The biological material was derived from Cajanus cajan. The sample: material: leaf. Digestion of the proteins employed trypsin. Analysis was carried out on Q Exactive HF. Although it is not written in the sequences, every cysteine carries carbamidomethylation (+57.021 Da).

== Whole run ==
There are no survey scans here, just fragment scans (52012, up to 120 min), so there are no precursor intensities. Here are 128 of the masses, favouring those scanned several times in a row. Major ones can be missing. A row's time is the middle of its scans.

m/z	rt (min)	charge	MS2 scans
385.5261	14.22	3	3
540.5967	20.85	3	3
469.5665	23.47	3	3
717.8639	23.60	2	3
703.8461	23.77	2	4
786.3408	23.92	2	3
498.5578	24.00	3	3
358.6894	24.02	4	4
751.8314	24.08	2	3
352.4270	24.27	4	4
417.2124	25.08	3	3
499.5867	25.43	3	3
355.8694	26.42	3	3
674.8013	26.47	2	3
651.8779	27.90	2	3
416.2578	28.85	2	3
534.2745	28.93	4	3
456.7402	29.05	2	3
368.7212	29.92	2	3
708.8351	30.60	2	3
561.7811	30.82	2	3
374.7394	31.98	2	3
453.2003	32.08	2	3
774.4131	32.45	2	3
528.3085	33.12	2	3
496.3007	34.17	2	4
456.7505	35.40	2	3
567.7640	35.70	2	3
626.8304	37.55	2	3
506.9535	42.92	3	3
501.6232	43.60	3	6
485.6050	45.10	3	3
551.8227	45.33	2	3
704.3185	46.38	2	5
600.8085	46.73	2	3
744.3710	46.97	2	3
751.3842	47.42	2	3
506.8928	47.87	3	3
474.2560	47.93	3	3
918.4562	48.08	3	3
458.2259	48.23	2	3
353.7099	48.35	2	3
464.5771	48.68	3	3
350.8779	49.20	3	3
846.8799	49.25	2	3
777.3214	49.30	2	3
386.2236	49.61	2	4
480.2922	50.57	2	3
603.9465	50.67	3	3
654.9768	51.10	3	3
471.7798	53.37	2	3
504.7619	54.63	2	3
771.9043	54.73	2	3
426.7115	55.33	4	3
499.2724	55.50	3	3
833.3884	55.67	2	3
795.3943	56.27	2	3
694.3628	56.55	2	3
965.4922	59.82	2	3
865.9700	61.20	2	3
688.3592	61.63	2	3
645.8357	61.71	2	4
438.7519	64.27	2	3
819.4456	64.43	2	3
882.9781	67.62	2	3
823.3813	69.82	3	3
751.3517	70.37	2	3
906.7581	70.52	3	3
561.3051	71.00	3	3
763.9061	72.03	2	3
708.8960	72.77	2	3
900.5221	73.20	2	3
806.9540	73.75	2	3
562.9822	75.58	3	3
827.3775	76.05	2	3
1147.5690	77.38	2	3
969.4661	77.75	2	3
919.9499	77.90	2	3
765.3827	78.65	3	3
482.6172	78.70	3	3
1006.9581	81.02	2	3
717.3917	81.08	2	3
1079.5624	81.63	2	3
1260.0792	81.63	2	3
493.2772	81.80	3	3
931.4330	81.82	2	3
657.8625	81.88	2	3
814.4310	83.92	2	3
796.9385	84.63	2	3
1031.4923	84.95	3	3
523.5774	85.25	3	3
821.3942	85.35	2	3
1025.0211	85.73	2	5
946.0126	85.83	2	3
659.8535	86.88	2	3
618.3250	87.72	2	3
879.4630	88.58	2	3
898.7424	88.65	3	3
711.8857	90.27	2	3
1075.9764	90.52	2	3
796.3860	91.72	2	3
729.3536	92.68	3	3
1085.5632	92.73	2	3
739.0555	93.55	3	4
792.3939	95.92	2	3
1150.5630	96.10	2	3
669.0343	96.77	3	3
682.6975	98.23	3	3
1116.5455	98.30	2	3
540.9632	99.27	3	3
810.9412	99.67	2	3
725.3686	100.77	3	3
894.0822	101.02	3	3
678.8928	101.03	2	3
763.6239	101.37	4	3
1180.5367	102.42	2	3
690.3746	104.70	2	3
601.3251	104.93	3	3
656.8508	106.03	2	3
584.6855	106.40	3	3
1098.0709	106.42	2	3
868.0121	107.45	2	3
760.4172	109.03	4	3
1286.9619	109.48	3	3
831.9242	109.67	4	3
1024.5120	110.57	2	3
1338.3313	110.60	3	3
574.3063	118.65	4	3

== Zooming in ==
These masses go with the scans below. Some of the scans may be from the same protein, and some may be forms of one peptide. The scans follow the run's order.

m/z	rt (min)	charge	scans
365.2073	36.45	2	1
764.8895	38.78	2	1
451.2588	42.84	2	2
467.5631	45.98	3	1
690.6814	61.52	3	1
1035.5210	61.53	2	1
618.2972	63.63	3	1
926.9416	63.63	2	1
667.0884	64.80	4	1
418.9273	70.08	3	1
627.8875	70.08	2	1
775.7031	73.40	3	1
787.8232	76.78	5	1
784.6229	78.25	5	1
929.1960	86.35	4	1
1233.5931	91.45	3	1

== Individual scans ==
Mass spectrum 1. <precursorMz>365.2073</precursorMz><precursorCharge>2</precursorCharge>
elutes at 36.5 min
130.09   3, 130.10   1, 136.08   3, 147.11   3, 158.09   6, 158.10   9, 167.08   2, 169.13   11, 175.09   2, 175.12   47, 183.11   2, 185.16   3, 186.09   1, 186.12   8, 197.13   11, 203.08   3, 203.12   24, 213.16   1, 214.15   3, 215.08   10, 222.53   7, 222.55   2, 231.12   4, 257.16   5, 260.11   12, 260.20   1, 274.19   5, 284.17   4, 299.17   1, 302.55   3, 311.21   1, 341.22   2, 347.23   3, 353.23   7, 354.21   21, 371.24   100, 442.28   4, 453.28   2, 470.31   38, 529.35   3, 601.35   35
Best hit: GAMVPVR
Certainty: high
From: methionine adenosyltransferase (KK1_004004, A0A151SSC6)
Fragment ions: {"y1 +R": 175.12, "y2 +V": 274.19, "y3 +P": 371.24, "y4 +V": 470.31, "y5 +M": 601.35, "b3 +GAM": 260.11, "y1-17": 158.09, "y2-17": 257.16, "y3-18": 353.23, "y3-17": 354.21, "y4-17": 453.28, "int VP-28": 169.13, "int AM-28": 175.09, "int VP": 197.13, "int AM": 203.08, "int MV-28": 203.12, "int MV": 231.12}

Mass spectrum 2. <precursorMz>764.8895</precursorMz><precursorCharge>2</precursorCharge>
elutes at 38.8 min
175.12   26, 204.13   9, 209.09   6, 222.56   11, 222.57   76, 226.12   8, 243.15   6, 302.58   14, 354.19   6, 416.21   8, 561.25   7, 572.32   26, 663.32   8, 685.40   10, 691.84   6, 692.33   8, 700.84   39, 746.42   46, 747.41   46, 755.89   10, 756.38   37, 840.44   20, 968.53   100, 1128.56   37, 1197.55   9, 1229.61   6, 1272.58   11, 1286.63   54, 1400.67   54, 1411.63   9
Best hit: KNGTCPWLRPDGK
Certainty: high
From: methionine adenosyltransferase (KK1_004004, A0A151SSC6)
Fragment ions: {"y2 +GK": 204.13, "y4 +PD": 416.21, "y5 +R": 572.32, "y6 +L": 685.40, "y8 +PW": 968.53, "y9 +C": 1128.56, "y10 +T": 1229.61, "y11 +G": 1286.63, "y12 +N": 1400.67, "y12^2": 700.84, "b2 +KN": 243.15, "b5 +GTC": 561.25, "b11^2": 663.32, "b12^2 +G": 691.84, "y12-17^2": 692.33, "b2-17": 226.12, "precursor-18^2": 755.89, "precursor-17^2": 756.38}

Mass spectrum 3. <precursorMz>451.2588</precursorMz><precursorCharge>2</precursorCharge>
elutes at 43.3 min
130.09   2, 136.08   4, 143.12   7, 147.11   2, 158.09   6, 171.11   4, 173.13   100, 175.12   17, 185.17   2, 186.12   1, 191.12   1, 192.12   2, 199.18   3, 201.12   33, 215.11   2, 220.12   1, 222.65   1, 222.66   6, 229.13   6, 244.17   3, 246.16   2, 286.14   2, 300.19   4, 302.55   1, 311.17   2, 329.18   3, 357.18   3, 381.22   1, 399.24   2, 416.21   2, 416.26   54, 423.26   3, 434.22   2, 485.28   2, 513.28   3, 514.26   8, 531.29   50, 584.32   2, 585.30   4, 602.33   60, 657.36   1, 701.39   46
Best hit: SIVAN[+0.9840]GLAR
Certainty: high
From: a variant or close relative of methionine adenosyltransferase (KK1_004004, A0A151SSC6)
Fragment ions: {"y1 +R": 175.12, "y2 +A": 246.16, "y4 +GL": 416.26, "y5 +N[+0.9840]": 531.29, "y6 +A": 602.33, "y7 +V": 701.39, "b2 +SI": 201.12, "b3 +V": 300.19, "y1-17": 158.09, "y2-17": 229.13, "y4-17": 399.24, "y5-17": 514.26, "y6-17": 585.30, "a2": 173.13, "int VA-28": 143.12, "int VA": 171.11, "int VAN[+0.9840]": 286.14, "int AN[+0.9840]GL": 357.18}

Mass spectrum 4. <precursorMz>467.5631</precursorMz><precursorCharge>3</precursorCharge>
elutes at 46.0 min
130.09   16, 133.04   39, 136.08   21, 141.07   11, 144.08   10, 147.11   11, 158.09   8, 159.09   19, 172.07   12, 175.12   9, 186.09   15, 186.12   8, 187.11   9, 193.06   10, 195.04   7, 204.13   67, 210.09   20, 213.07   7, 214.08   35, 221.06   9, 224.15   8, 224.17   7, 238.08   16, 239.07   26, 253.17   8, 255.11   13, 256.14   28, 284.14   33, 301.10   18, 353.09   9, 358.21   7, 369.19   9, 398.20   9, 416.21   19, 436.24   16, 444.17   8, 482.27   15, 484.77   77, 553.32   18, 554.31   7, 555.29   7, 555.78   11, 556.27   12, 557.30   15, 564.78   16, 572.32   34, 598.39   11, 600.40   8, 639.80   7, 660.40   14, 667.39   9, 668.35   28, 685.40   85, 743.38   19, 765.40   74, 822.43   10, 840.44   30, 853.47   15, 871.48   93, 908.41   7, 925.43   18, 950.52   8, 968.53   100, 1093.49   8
Compared with scan 2, the neutral mass is about 128.10 Da lighter. The peaks in common include that scan's y2, y4, y5, y6 and y8.
Best hit: NGTCPWLRPDGK
Certainty: high
From: methionine adenosyltransferase (KK1_004004, A0A151SSC6)
Fragment ions: {"y1 +K": 147.11, "y2 +G": 204.13, "y4 +PD": 416.21, "y5 +R": 572.32, "y6 +L": 685.40, "y7 +W": 871.48, "y7^2": 436.24, "y8 +P": 968.53, "y8^2": 484.77, "y9^2 +C": 564.78, "b2 +NG": 172.07, "y1-17": 130.09, "y2-18": 186.12, "y2-17": 187.11, "y4-18": 398.20, "y5-18": 554.31, "y5-17": 555.29, "y6-18": 667.39, "y7-18": 853.47, "y8-18": 950.52, "y9-18^2": 555.78, "y9-17^2": 556.27, "b3-18": 255.11, "a2": 144.08, "int PW-28": 256.14, "int PW": 284.14, "int RPD": 369.19, "int CPW": 444.17, "int LRPD": 482.27, "int PWLR": 553.32, "int PWLRPD": 765.40, "imm C(cam)": 133.04, "imm W": 159.09}

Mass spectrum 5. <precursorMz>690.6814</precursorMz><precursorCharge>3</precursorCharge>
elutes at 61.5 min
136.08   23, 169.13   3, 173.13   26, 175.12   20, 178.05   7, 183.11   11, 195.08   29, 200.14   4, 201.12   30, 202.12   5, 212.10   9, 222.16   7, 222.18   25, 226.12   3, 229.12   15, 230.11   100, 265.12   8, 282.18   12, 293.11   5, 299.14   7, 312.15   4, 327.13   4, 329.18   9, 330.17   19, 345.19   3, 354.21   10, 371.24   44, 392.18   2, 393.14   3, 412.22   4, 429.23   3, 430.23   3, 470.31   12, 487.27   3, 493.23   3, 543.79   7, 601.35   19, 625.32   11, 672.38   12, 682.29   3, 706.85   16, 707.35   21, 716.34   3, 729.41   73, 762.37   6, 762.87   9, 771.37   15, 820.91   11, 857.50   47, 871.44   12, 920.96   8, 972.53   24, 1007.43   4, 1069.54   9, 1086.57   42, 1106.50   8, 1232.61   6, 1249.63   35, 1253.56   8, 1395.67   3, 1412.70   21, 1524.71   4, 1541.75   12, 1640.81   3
Against scan 1, this peptide measures about 1340.62 Da heavier. Shared peaks include that scan's y1, y3, y4 and y5.
Best hit: TQVTVEYYNDKGAMVPVR
Certainty: high
From: methionine adenosyltransferase (KK1_004004, A0A151SSC6)
Fragment ions: {"y1 +R": 175.12, "y3 +PV": 371.24, "y4 +V": 470.31, "y5 +M": 601.35, "y6 +A": 672.38, "y7 +G": 729.41, "y8 +K": 857.50, "y9 +D": 972.53, "y10 +N": 1086.57, "y10^2": 543.79, "y11 +Y": 1249.63, "y11^2": 625.32, "y12 +Y": 1412.70, "y12^2": 706.85, "y13 +E": 1541.75, "y13^2": 771.37, "y14 +V": 1640.81, "y14^2": 820.91, "y15^2 +T": 871.44, "y16^2 +V": 920.96, "b2 +TQ": 230.11, "b3 +V": 329.18, "b4 +T": 430.23, "y3-17": 354.21, "y10-17": 1069.54, "y11-17": 1232.61, "y12-17": 1395.67, "y13-17": 1524.71, "y13-18^2": 762.37, "b2-18": 212.10, "b3-17": 312.15, "b4-18": 412.22, "a2": 202.12, "int VT-28": 173.13, "int VT-18": 183.11, "int VT": 201.12, "int VE": 229.12, "int EY-28": 265.12, "int EY": 293.11, "int YY-28": 299.14, "int YY": 327.13, "int TVE": 330.17, "int VEY": 392.18, "int YND": 393.14, "int VTVE": 429.23, "int TVEY": 493.23, "imm Y": 136.08, "y12^2 13C": 707.35, "y13-18^2 13C": 762.87}

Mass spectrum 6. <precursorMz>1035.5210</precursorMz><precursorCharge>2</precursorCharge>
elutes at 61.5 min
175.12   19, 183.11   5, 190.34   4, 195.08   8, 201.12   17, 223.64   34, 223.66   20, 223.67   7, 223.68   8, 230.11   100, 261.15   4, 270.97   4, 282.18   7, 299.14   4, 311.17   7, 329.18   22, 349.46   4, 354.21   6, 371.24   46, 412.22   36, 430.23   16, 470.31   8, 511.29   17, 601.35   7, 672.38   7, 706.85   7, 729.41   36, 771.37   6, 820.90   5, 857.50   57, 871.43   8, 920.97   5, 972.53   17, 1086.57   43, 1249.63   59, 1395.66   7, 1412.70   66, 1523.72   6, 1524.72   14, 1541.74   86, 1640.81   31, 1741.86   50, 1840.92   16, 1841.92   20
Same neutral mass as scan 5, in a different charge state and at about the same time. Recurring here: that scan's y12, y12^2, y13, y13^2, y14, y14^2, y15^2 and y16^2.
Best hit: TQVTVEYYNDKGAMVPVR
Certainty: high
From: methionine adenosyltransferase (KK1_004004, A0A151SSC6)
Fragment ions: {"y1 +R": 175.12, "y3 +PV": 371.24, "y4 +V": 470.31, "y5 +M": 601.35, "y6 +A": 672.38, "y7 +G": 729.41, "y8 +K": 857.50, "y9 +D": 972.53, "y10 +N": 1086.57, "y11 +Y": 1249.63, "y12 +Y": 1412.70, "y12^2": 706.85, "y13 +E": 1541.74, "y13^2": 771.37, "y14 +V": 1640.81, "y14^2": 820.90, "y15 +T": 1741.86, "y15^2": 871.43, "y16 +V": 1840.92, "y16^2": 920.97, "b2 +TQ": 230.11, "b3 +V": 329.18, "b4 +T": 430.23, "y3-17": 354.21, "y12-17": 1395.66, "y13-18": 1523.72, "y13-17": 1524.72, "b3-18": 311.17, "b4-18": 412.22, "b5-18": 511.29, "int VT-18": 183.11, "int VT": 201.12, "y16 13C": 1841.92}

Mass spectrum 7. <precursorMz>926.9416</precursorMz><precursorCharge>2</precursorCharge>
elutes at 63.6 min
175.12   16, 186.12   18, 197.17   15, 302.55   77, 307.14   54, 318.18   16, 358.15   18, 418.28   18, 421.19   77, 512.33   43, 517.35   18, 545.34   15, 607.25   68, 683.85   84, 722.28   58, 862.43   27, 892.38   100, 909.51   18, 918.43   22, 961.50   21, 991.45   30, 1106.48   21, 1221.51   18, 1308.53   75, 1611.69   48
Best hit: KIGFVSDDVGLDADNCK
Certainty: high
From: methionine adenosyltransferase (KK1_004004, A0A151SSC6)
Fragment ions: {"y2 +CK": 307.14, "y3 +N": 421.19, "y5 +AD": 607.25, "y6 +D": 722.28, "y8 +GL": 892.38, "y9 +V": 991.45, "y10 +D": 1106.48, "y11 +D": 1221.51, "y12 +S": 1308.53, "y15 +GFV": 1611.69, "b5": 545.34, "b8 +SDD": 862.43, "b9 +V": 961.50, "a5": 517.35, "precursor-17^2": 918.43, "int IGF": 318.18}

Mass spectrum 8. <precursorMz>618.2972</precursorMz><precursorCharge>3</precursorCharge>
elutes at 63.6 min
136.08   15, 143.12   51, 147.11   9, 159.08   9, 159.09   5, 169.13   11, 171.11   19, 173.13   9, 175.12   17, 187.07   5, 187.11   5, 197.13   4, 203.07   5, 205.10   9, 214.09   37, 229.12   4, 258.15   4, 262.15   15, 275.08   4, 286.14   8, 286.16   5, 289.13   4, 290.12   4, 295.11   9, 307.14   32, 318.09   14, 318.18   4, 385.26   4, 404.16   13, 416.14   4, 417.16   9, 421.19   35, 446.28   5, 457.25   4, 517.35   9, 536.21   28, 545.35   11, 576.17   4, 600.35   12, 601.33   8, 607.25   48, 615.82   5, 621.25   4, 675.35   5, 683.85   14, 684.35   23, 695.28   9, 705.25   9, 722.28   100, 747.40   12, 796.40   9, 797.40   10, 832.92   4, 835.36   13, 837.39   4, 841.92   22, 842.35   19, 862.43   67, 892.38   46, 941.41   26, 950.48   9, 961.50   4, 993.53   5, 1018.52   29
The same neutral mass as scan 7, at another charge and at about the same time. Recurring here: that scan's b5, b8, b9, y2, y3, y5, y6 and y8.
Best hit: KIGFVSDDVGLDADNCK
Certainty: high
From: methionine adenosyltransferase (KK1_004004, A0A151SSC6)
Fragment ions: {"y1 +K": 147.11, "y2 +C": 307.14, "y3 +N": 421.19, "y4 +D": 536.21, "y5 +A": 607.25, "y6 +D": 722.28, "y7 +L": 835.36, "y8 +G": 892.38, "b4": 446.28, "b5 +V": 545.35, "b7 +SD": 747.40, "b8 +D": 862.43, "b9 +V": 961.50, "b10 +G": 1018.52, "y2-18": 289.13, "y2-17": 290.12, "y3-17": 404.16, "y6-17": 705.25, "a5": 517.35, "int IG-28": 143.12, "int DA-28": 159.08, "int IG": 171.11, "int DA": 187.07, "int VS": 187.11, "int SD": 203.07, "int GF": 205.10, "int LD": 229.12, "int NC": 275.08, "int GLD": 286.14, "int SDD": 318.09, "int IGF": 318.18, "int DADN": 416.14, "int VSDD": 417.16}

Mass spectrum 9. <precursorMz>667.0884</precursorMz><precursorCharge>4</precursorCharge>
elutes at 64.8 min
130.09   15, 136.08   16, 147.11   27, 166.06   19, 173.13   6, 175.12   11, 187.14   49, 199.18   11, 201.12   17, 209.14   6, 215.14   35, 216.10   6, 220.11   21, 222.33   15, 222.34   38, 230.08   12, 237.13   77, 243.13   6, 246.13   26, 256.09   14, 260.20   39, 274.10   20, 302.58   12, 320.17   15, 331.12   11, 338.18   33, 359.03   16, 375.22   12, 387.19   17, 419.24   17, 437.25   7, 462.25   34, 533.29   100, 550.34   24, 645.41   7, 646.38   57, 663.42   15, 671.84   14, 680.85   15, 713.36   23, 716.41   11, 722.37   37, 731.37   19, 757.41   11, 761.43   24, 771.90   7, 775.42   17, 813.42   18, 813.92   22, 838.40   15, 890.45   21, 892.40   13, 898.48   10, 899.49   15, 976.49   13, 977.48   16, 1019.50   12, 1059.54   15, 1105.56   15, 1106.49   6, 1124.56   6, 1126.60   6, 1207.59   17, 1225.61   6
Best hit: VHTVLISTQHDETVTNDEIASDLK
Certainty: high
From: methionine adenosyltransferase (KK1_004004, A0A151SSC6)
Fragment ions: {"y1 +K": 147.11, "y2 +L": 260.20, "y3 +D": 375.22, "y4 +S": 462.25, "y5 +A": 533.29, "y6 +I": 646.38, "y7 +E": 775.42, "y8 +D": 890.45, "b2 +VH": 237.13, "b3 +T": 338.18, "b4 +V": 437.25, "b5 +L": 550.34, "b6 +I": 663.42, "b12^2": 680.85, "b13^2 +T": 731.37, "y1-17": 130.09, "y7-18": 757.41, "b3-18": 320.17, "b4-18": 419.24, "b6-18": 645.41, "b12-18^2": 671.84, "b13-18^2": 722.37, "b14-18^2": 771.90, "a2": 209.14, "int TV-28": 173.13, "int TV": 201.12, "int EI-28": 215.14, "int TN": 216.10, "int ND": 230.08, "int EI": 243.13, "int ASD-18": 256.09, "int ASD": 274.10, "int TND": 331.12, "int IASD": 387.19}

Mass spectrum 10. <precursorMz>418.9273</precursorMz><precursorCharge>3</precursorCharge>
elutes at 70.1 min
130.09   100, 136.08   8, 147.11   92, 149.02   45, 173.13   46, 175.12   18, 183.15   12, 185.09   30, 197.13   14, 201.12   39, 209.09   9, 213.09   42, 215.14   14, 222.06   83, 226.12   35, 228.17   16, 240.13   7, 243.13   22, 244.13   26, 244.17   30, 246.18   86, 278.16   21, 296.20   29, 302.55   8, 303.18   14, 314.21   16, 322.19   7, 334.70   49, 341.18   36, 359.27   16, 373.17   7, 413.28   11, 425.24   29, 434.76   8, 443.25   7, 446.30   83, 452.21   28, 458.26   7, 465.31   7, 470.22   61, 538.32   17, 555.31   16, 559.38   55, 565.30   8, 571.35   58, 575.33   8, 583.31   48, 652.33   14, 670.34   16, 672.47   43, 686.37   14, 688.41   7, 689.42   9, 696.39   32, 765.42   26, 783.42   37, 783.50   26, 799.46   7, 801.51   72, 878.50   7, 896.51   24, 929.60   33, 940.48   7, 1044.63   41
Best hit: IPDKEILSIVK
Certainty: high
From: methionine adenosyltransferase (KK1_004004, A0A151SSC6)
Fragment ions: {"y1 +K": 147.11, "y2 +V": 246.18, "y3 +I": 359.27, "y4 +S": 446.30, "y5 +L": 559.38, "y6 +I": 672.47, "y7 +E": 801.51, "y8 +K": 929.60, "y8^2": 465.31, "y9 +D": 1044.63, "y10^2 +P": 571.35, "b5": 583.31, "b6 +I": 696.39, "b8 +LS": 896.51, "y1-17": 130.09, "y2-18": 228.17, "y4-17^2": 215.14, "y7-18": 783.50, "b5-18": 565.30, "b8-18": 878.50, "a2": 183.15, "a5": 555.31, "int LS-28": 173.13, "int PD-28": 185.09, "int LS": 201.12, "int PD": 213.09, "int EI": 243.13, "int DK": 244.13, "int ILS-18": 296.20, "int ILS": 314.21, "int PDK": 341.18, "int DKE": 373.17, "int LSIV": 413.28, "int EILS": 443.25, "int PDKE": 470.22}

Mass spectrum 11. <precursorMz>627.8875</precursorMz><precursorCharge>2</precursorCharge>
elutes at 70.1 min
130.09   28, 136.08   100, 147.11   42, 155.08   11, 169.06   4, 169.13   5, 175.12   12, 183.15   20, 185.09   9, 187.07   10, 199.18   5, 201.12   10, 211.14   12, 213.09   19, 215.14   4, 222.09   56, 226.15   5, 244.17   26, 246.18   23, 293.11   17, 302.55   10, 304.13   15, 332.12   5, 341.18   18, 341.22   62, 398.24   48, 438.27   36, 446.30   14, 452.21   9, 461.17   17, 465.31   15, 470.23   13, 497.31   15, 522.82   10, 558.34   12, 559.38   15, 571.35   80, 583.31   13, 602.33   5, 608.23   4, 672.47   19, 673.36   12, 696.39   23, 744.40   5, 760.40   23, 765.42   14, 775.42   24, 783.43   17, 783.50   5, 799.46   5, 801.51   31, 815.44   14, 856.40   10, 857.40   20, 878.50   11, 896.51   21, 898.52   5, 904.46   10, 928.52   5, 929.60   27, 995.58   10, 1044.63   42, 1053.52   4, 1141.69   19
Same neutral mass as scan 10, in a different charge state and at about the same time. The peaks in common include that scan's y4, y5, y6, y7, y8, y8^2, y9 and y10^2.
Best hit: IPDKEILSIVK
Certainty: high
From: methionine adenosyltransferase (KK1_004004, A0A151SSC6)
Fragment ions: {"y1 +K": 147.11, "y2 +V": 246.18, "y4 +SI": 446.30, "y5 +L": 559.38, "y6 +I": 672.47, "y7 +E": 801.51, "y8 +K": 929.60, "y8^2": 465.31, "y9 +D": 1044.63, "y9^2": 522.82, "y10 +P": 1141.69, "y10^2": 571.35, "b2 +IP": 211.14, "b5 +DKE": 583.31, "b6 +I": 696.39, "b8 +LS": 896.51, "y1-17": 130.09, "y7-18": 783.50, "b8-18": 878.50, "a2": 183.15, "int PDK": 341.18, "int PDKE": 470.23}

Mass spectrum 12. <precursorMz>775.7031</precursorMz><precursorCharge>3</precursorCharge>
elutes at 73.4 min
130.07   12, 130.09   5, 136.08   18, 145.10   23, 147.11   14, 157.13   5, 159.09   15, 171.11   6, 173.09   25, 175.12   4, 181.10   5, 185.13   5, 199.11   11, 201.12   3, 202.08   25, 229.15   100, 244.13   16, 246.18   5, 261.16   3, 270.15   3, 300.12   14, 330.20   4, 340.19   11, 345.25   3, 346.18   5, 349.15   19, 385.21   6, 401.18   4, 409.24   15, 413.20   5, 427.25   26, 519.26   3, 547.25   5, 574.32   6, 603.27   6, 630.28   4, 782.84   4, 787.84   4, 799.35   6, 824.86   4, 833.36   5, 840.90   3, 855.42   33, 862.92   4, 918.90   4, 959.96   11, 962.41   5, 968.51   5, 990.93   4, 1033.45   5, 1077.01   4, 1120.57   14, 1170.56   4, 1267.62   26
Best hit: TAAYGHFGREDPDFTWEVVK
Certainty: high
From: methionine adenosyltransferase (KK1_004004, A0A151SSC6)
Fragment ions: {"y1 +K": 147.11, "y2 +V": 246.18, "y3 +V": 345.25, "y9": 1120.57, "y14^2": 862.92, "y16^2 +GH": 959.96, "y18^2 +AY": 1077.01, "b2 +TA": 173.09, "b3 +A": 244.13, "b11^2": 603.27, "b14^2 +PDF": 782.84, "b15^2 +T": 833.36, "b17^2 +WE": 990.93, "y1-17": 130.09, "y2-17": 229.15, "b15-17^2": 824.86, "a2": 145.10, "imm Y": 136.08, "imm W": 159.09}

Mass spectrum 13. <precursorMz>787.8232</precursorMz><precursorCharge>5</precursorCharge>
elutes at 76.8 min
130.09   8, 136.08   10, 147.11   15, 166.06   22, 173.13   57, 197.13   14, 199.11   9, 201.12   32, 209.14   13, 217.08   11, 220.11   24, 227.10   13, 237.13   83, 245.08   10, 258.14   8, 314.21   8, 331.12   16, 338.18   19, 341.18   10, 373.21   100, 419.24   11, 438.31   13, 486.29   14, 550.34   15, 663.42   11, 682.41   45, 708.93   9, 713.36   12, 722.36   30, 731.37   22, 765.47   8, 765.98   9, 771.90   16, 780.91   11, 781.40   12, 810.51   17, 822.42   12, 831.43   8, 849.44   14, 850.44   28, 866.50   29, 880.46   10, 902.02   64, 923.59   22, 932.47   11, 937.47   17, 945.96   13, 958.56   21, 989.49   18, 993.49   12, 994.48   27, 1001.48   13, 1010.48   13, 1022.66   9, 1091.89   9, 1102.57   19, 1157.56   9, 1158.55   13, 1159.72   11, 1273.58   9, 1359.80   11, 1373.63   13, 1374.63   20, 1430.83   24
Best hit: not identified

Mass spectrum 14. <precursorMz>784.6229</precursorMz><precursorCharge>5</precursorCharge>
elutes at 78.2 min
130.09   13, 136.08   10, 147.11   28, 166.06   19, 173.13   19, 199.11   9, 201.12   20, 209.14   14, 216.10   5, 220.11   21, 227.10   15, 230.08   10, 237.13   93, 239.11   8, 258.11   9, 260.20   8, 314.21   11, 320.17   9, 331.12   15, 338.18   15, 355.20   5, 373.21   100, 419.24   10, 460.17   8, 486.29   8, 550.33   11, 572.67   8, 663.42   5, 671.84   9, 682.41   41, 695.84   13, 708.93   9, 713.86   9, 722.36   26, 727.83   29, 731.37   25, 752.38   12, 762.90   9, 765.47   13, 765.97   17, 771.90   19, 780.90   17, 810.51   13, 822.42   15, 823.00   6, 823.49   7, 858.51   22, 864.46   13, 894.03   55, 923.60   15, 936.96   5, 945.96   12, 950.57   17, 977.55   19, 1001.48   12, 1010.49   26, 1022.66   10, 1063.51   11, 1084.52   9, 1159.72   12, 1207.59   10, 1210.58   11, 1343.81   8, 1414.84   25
Best hit: VHTVLISTQHDETVTNDEIAADLKEHVIKPVIPEK
Certainty: high
From: a variant or close relative of methionine adenosyltransferase (KK1_004004, A0A151SSC6)
Fragment ions: {"y1 +K": 147.11, "y3 +PE": 373.21, "y4 +I": 486.29, "y6 +PV": 682.41, "y7 +K": 810.51, "y8 +I": 923.60, "y9 +V": 1022.66, "y10 +H": 1159.72, "y12^2 +KE": 708.93, "y13^2 +L": 765.47, "y15^2 +AD": 858.51, "y15^3": 572.67, "y16^2 +A": 894.03, "y17^2 +I": 950.57, "b2 +VH": 237.13, "b3 +T": 338.18, "b5 +VL": 550.33, "b6 +I": 663.42, "b13^2": 731.37, "b14^2 +V": 780.90, "b17^2 +TND": 945.96, "b18^2 +E": 1010.49, "y1-17": 130.09, "y3-18": 355.20, "b3-18": 320.17, "b4-18": 419.24, "b12-18^2": 671.84, "b13-18^2": 722.36, "b14-18^2": 771.90, "b15-18^2": 822.42, "b17-18^2": 936.96, "b18-18^2": 1001.48, "a2": 209.14, "int TV-28": 173.13, "int PE-28": 199.11, "int TV": 201.12, "int TN": 216.10, "int PE": 227.10, "int ND": 230.08, "int HT": 239.11, "int AAD": 258.11, "int TVL": 314.21, "int TND": 331.12, "int TNDE": 460.17, "y13^2 13C": 765.97}

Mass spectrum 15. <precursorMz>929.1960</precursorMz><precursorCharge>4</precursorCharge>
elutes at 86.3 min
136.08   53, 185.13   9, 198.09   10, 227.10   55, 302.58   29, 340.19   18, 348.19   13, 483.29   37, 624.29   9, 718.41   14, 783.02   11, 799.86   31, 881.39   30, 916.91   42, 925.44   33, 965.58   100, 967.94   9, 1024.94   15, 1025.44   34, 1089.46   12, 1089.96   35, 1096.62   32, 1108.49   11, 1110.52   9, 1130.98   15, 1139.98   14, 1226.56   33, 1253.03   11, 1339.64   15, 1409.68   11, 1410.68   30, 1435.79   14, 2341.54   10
Best hit: RPEEIGAGDQGHM[+15.9949]FGYATDETPELMPLSHVLATK
Certainty: fairly high
From: methionine adenosyltransferase (KK1_004004, A0A151SSC6)
Fragment ions: {"y9": 965.58, "y9^2": 483.29, "y10 +M": 1096.62, "y13 +PEL": 1435.79, "y13^2": 718.41, "b9": 925.44, "b11 +QG": 1110.52, "b12^2 +H": 624.29, "b15^2 +M[+15.9949]FG": 799.86, "b16^2 +Y": 881.39, "b17^2 +A": 916.91, "b19^2 +TD": 1024.94, "b20^2 +E": 1089.46, "b21^2 +T": 1139.98, "b23^2 +PE": 1253.03, "b21-18^2": 1130.98, "int LA": 185.13, "int PE": 227.10, "int PEL": 340.19, "imm Y": 136.08, "b19^2 13C": 1025.44}

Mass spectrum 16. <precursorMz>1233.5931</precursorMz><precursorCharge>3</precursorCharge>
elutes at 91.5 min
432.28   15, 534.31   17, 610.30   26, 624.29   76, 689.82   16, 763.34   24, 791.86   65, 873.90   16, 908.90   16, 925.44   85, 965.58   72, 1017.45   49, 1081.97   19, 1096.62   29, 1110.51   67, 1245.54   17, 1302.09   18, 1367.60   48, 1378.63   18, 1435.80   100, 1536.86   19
Best hit: RPEEIGAGDQGHMFGYATDETPELMPLSHVLATK as its M+1 isotope
Certainty: low
Alternatives: RPENIGAGDQGHM[+15.9949]FGYATDETPELMPLSHVLATK [very low]
More than one peptide fits the precursor and some of the fragments.
From: methionine adenosyltransferase (KK1_004004, A0A151SSC6), if the peptide is right
Fragment ions (best match): {"y4": 432.28, "y9": 965.58, "y10 +M": 1096.62, "y13 +PEL": 1435.80, "y14 +T": 1536.86, "b9": 925.44, "b11 +QG": 1110.51, "b12^2 +H": 624.29, "b13 +M": 1378.63, "b13^2": 689.82, "b14^2 +F": 763.34, "b15^2 +G": 791.86, "b17^2 +YA": 908.90, "int PLSHV": 534.31}

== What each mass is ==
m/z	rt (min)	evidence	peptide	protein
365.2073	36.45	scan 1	GAMVPVR	methionine adenosyltransferase (A0A151SSC6)
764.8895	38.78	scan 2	KNGTCPWLRPDGK	methionine adenosyltransferase (A0A151SSC6)
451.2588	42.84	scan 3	SIVAN[+0.9840]GLAR	a variant or close relative of methionine adenosyltransferase (A0A151SSC6)
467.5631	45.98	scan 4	NGTCPWLRPDGK	methionine adenosyltransferase (A0A151SSC6)
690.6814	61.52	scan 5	TQVTVEYYNDKGAMVPVR	methionine adenosyltransferase (A0A151SSC6)
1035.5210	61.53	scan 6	TQVTVEYYNDKGAMVPVR	methionine adenosyltransferase (A0A151SSC6)
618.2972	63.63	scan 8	KIGFVSDDVGLDADNCK	methionine adenosyltransferase (A0A151SSC6)
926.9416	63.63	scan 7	KIGFVSDDVGLDADNCK	methionine adenosyltransferase (A0A151SSC6)
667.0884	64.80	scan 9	VHTVLISTQHDETVTNDEIASDLK	methionine adenosyltransferase (A0A151SSC6)
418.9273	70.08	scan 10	IPDKEILSIVK	methionine adenosyltransferase (A0A151SSC6)
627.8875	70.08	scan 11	IPDKEILSIVK	methionine adenosyltransferase (A0A151SSC6)
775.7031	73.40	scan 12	TAAYGHFGREDPDFTWEVVK	methionine adenosyltransferase (A0A151SSC6)
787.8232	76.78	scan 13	no label	-
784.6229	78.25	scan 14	VHTVLISTQHDETVTNDEIAADLKEHVIKPVIPEK	a variant or close relative of methionine adenosyltransferase (A0A151SSC6)
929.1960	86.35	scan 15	RPEEIGAGDQGHM[+15.9949]FGYATDETPELMPLSHVLATK	methionine adenosyltransferase (A0A151SSC6)
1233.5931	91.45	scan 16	RPEEIGAGDQGHMFGYATDETPELMPLSHVLATK as its M+1 isotope (uncertain)	methionine adenosyltransferase (A0A151SSC6), if the peptide is right

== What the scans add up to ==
- Scans 1, 2, 3, 4, 5, 6, 7, 8, 9, 10, 11, 12, 14 and 15: 11 peptides of methionine adenosyltransferase (KK1_004004, A0A151SSC6) or of its close relatives. Scan 16 may belong here too.